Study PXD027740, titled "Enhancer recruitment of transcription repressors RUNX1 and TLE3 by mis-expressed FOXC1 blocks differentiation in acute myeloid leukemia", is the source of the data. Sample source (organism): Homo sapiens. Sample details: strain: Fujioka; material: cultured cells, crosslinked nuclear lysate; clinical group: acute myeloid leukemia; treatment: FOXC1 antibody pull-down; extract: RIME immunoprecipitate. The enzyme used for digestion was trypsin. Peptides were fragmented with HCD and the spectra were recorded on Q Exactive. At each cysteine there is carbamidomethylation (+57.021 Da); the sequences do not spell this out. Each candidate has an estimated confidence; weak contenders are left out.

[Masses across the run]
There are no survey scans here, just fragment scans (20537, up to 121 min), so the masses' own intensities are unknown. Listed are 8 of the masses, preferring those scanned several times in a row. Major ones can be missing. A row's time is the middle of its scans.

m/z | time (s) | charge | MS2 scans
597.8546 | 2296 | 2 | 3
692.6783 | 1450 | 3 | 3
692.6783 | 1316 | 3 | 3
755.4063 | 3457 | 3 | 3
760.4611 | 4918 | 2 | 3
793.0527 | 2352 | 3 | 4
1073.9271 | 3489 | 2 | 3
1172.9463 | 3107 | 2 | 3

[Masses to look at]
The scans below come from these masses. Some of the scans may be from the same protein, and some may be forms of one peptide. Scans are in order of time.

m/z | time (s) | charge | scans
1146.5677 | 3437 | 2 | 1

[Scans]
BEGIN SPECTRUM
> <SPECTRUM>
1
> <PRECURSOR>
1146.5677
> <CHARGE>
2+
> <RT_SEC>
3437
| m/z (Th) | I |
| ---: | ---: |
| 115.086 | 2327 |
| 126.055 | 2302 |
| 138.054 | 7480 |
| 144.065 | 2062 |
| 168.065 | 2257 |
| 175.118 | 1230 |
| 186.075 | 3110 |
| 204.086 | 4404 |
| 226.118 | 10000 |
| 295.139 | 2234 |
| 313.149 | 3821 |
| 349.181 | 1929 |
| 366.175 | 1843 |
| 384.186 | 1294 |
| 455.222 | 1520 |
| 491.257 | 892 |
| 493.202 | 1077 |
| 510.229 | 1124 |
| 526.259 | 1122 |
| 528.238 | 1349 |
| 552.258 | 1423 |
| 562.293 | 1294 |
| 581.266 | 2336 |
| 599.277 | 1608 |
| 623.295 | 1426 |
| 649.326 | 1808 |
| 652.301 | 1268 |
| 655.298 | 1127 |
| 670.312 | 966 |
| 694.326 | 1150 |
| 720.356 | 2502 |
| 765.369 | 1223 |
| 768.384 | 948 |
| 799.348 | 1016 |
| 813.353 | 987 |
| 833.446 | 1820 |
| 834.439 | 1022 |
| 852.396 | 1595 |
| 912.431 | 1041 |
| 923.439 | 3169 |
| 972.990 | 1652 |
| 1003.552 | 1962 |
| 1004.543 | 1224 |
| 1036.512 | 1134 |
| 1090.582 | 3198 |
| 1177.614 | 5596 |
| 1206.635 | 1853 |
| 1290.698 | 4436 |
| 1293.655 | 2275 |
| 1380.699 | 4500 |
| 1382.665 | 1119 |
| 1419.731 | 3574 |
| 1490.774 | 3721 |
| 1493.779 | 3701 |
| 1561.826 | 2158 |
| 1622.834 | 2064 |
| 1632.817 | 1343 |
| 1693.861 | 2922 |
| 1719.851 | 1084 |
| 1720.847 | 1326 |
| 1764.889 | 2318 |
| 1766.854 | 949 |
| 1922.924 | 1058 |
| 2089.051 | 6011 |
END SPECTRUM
Leading candidate: GSPQSAAAELSSGLLASAAASSR with O-linked sugar of composition HexNAc1 (+203.079 Da) (unlocalised)
Match probability: 0.90
Other candidates: none found
Fragment assignments:
- y1, 175.118
- y3, 349.181
- y5, 491.257
- y6, 562.293
- y7, 649.326
- y8, 720.356
- y9, 833.446
- y11, 1003.552
- y12, 1090.582
- y13, 1177.614
- y14, 1290.698
- y15, 1419.731
- y16, 1490.774
- y17, 1561.826
- y21^2+, 972.990
- b6, 528.238
- b7, 599.277
- b8, 670.312
- b9, 799.348
- b10, 912.431
- b6-H2O, 510.229
- b7-H2O, 581.266
- b8-H2O, 652.301
- oxonium HexNAc fragment, 138.054
- oxonium HexNAc fragment, 144.065
- oxonium HexNAc-2H2O, 168.065
- oxonium HexNAc-H2O, 186.075
- oxonium HexNAc, 204.086
- Y0, 2089.051
- internal-PQ, 226.118
- internal-SPQ-H2O, 295.139
- internal-SPQ, 313.149
- internal-PQSA, 384.186
- internal-PQSAA, 455.222
- internal-PQSAAA, 526.259

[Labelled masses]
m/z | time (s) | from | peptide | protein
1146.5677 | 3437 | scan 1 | GSPQSAAAELSSGLLASAAASSR with O-linked sugar of composition HexNAc1 (+203.079 Da); the site is not settled | FOXC1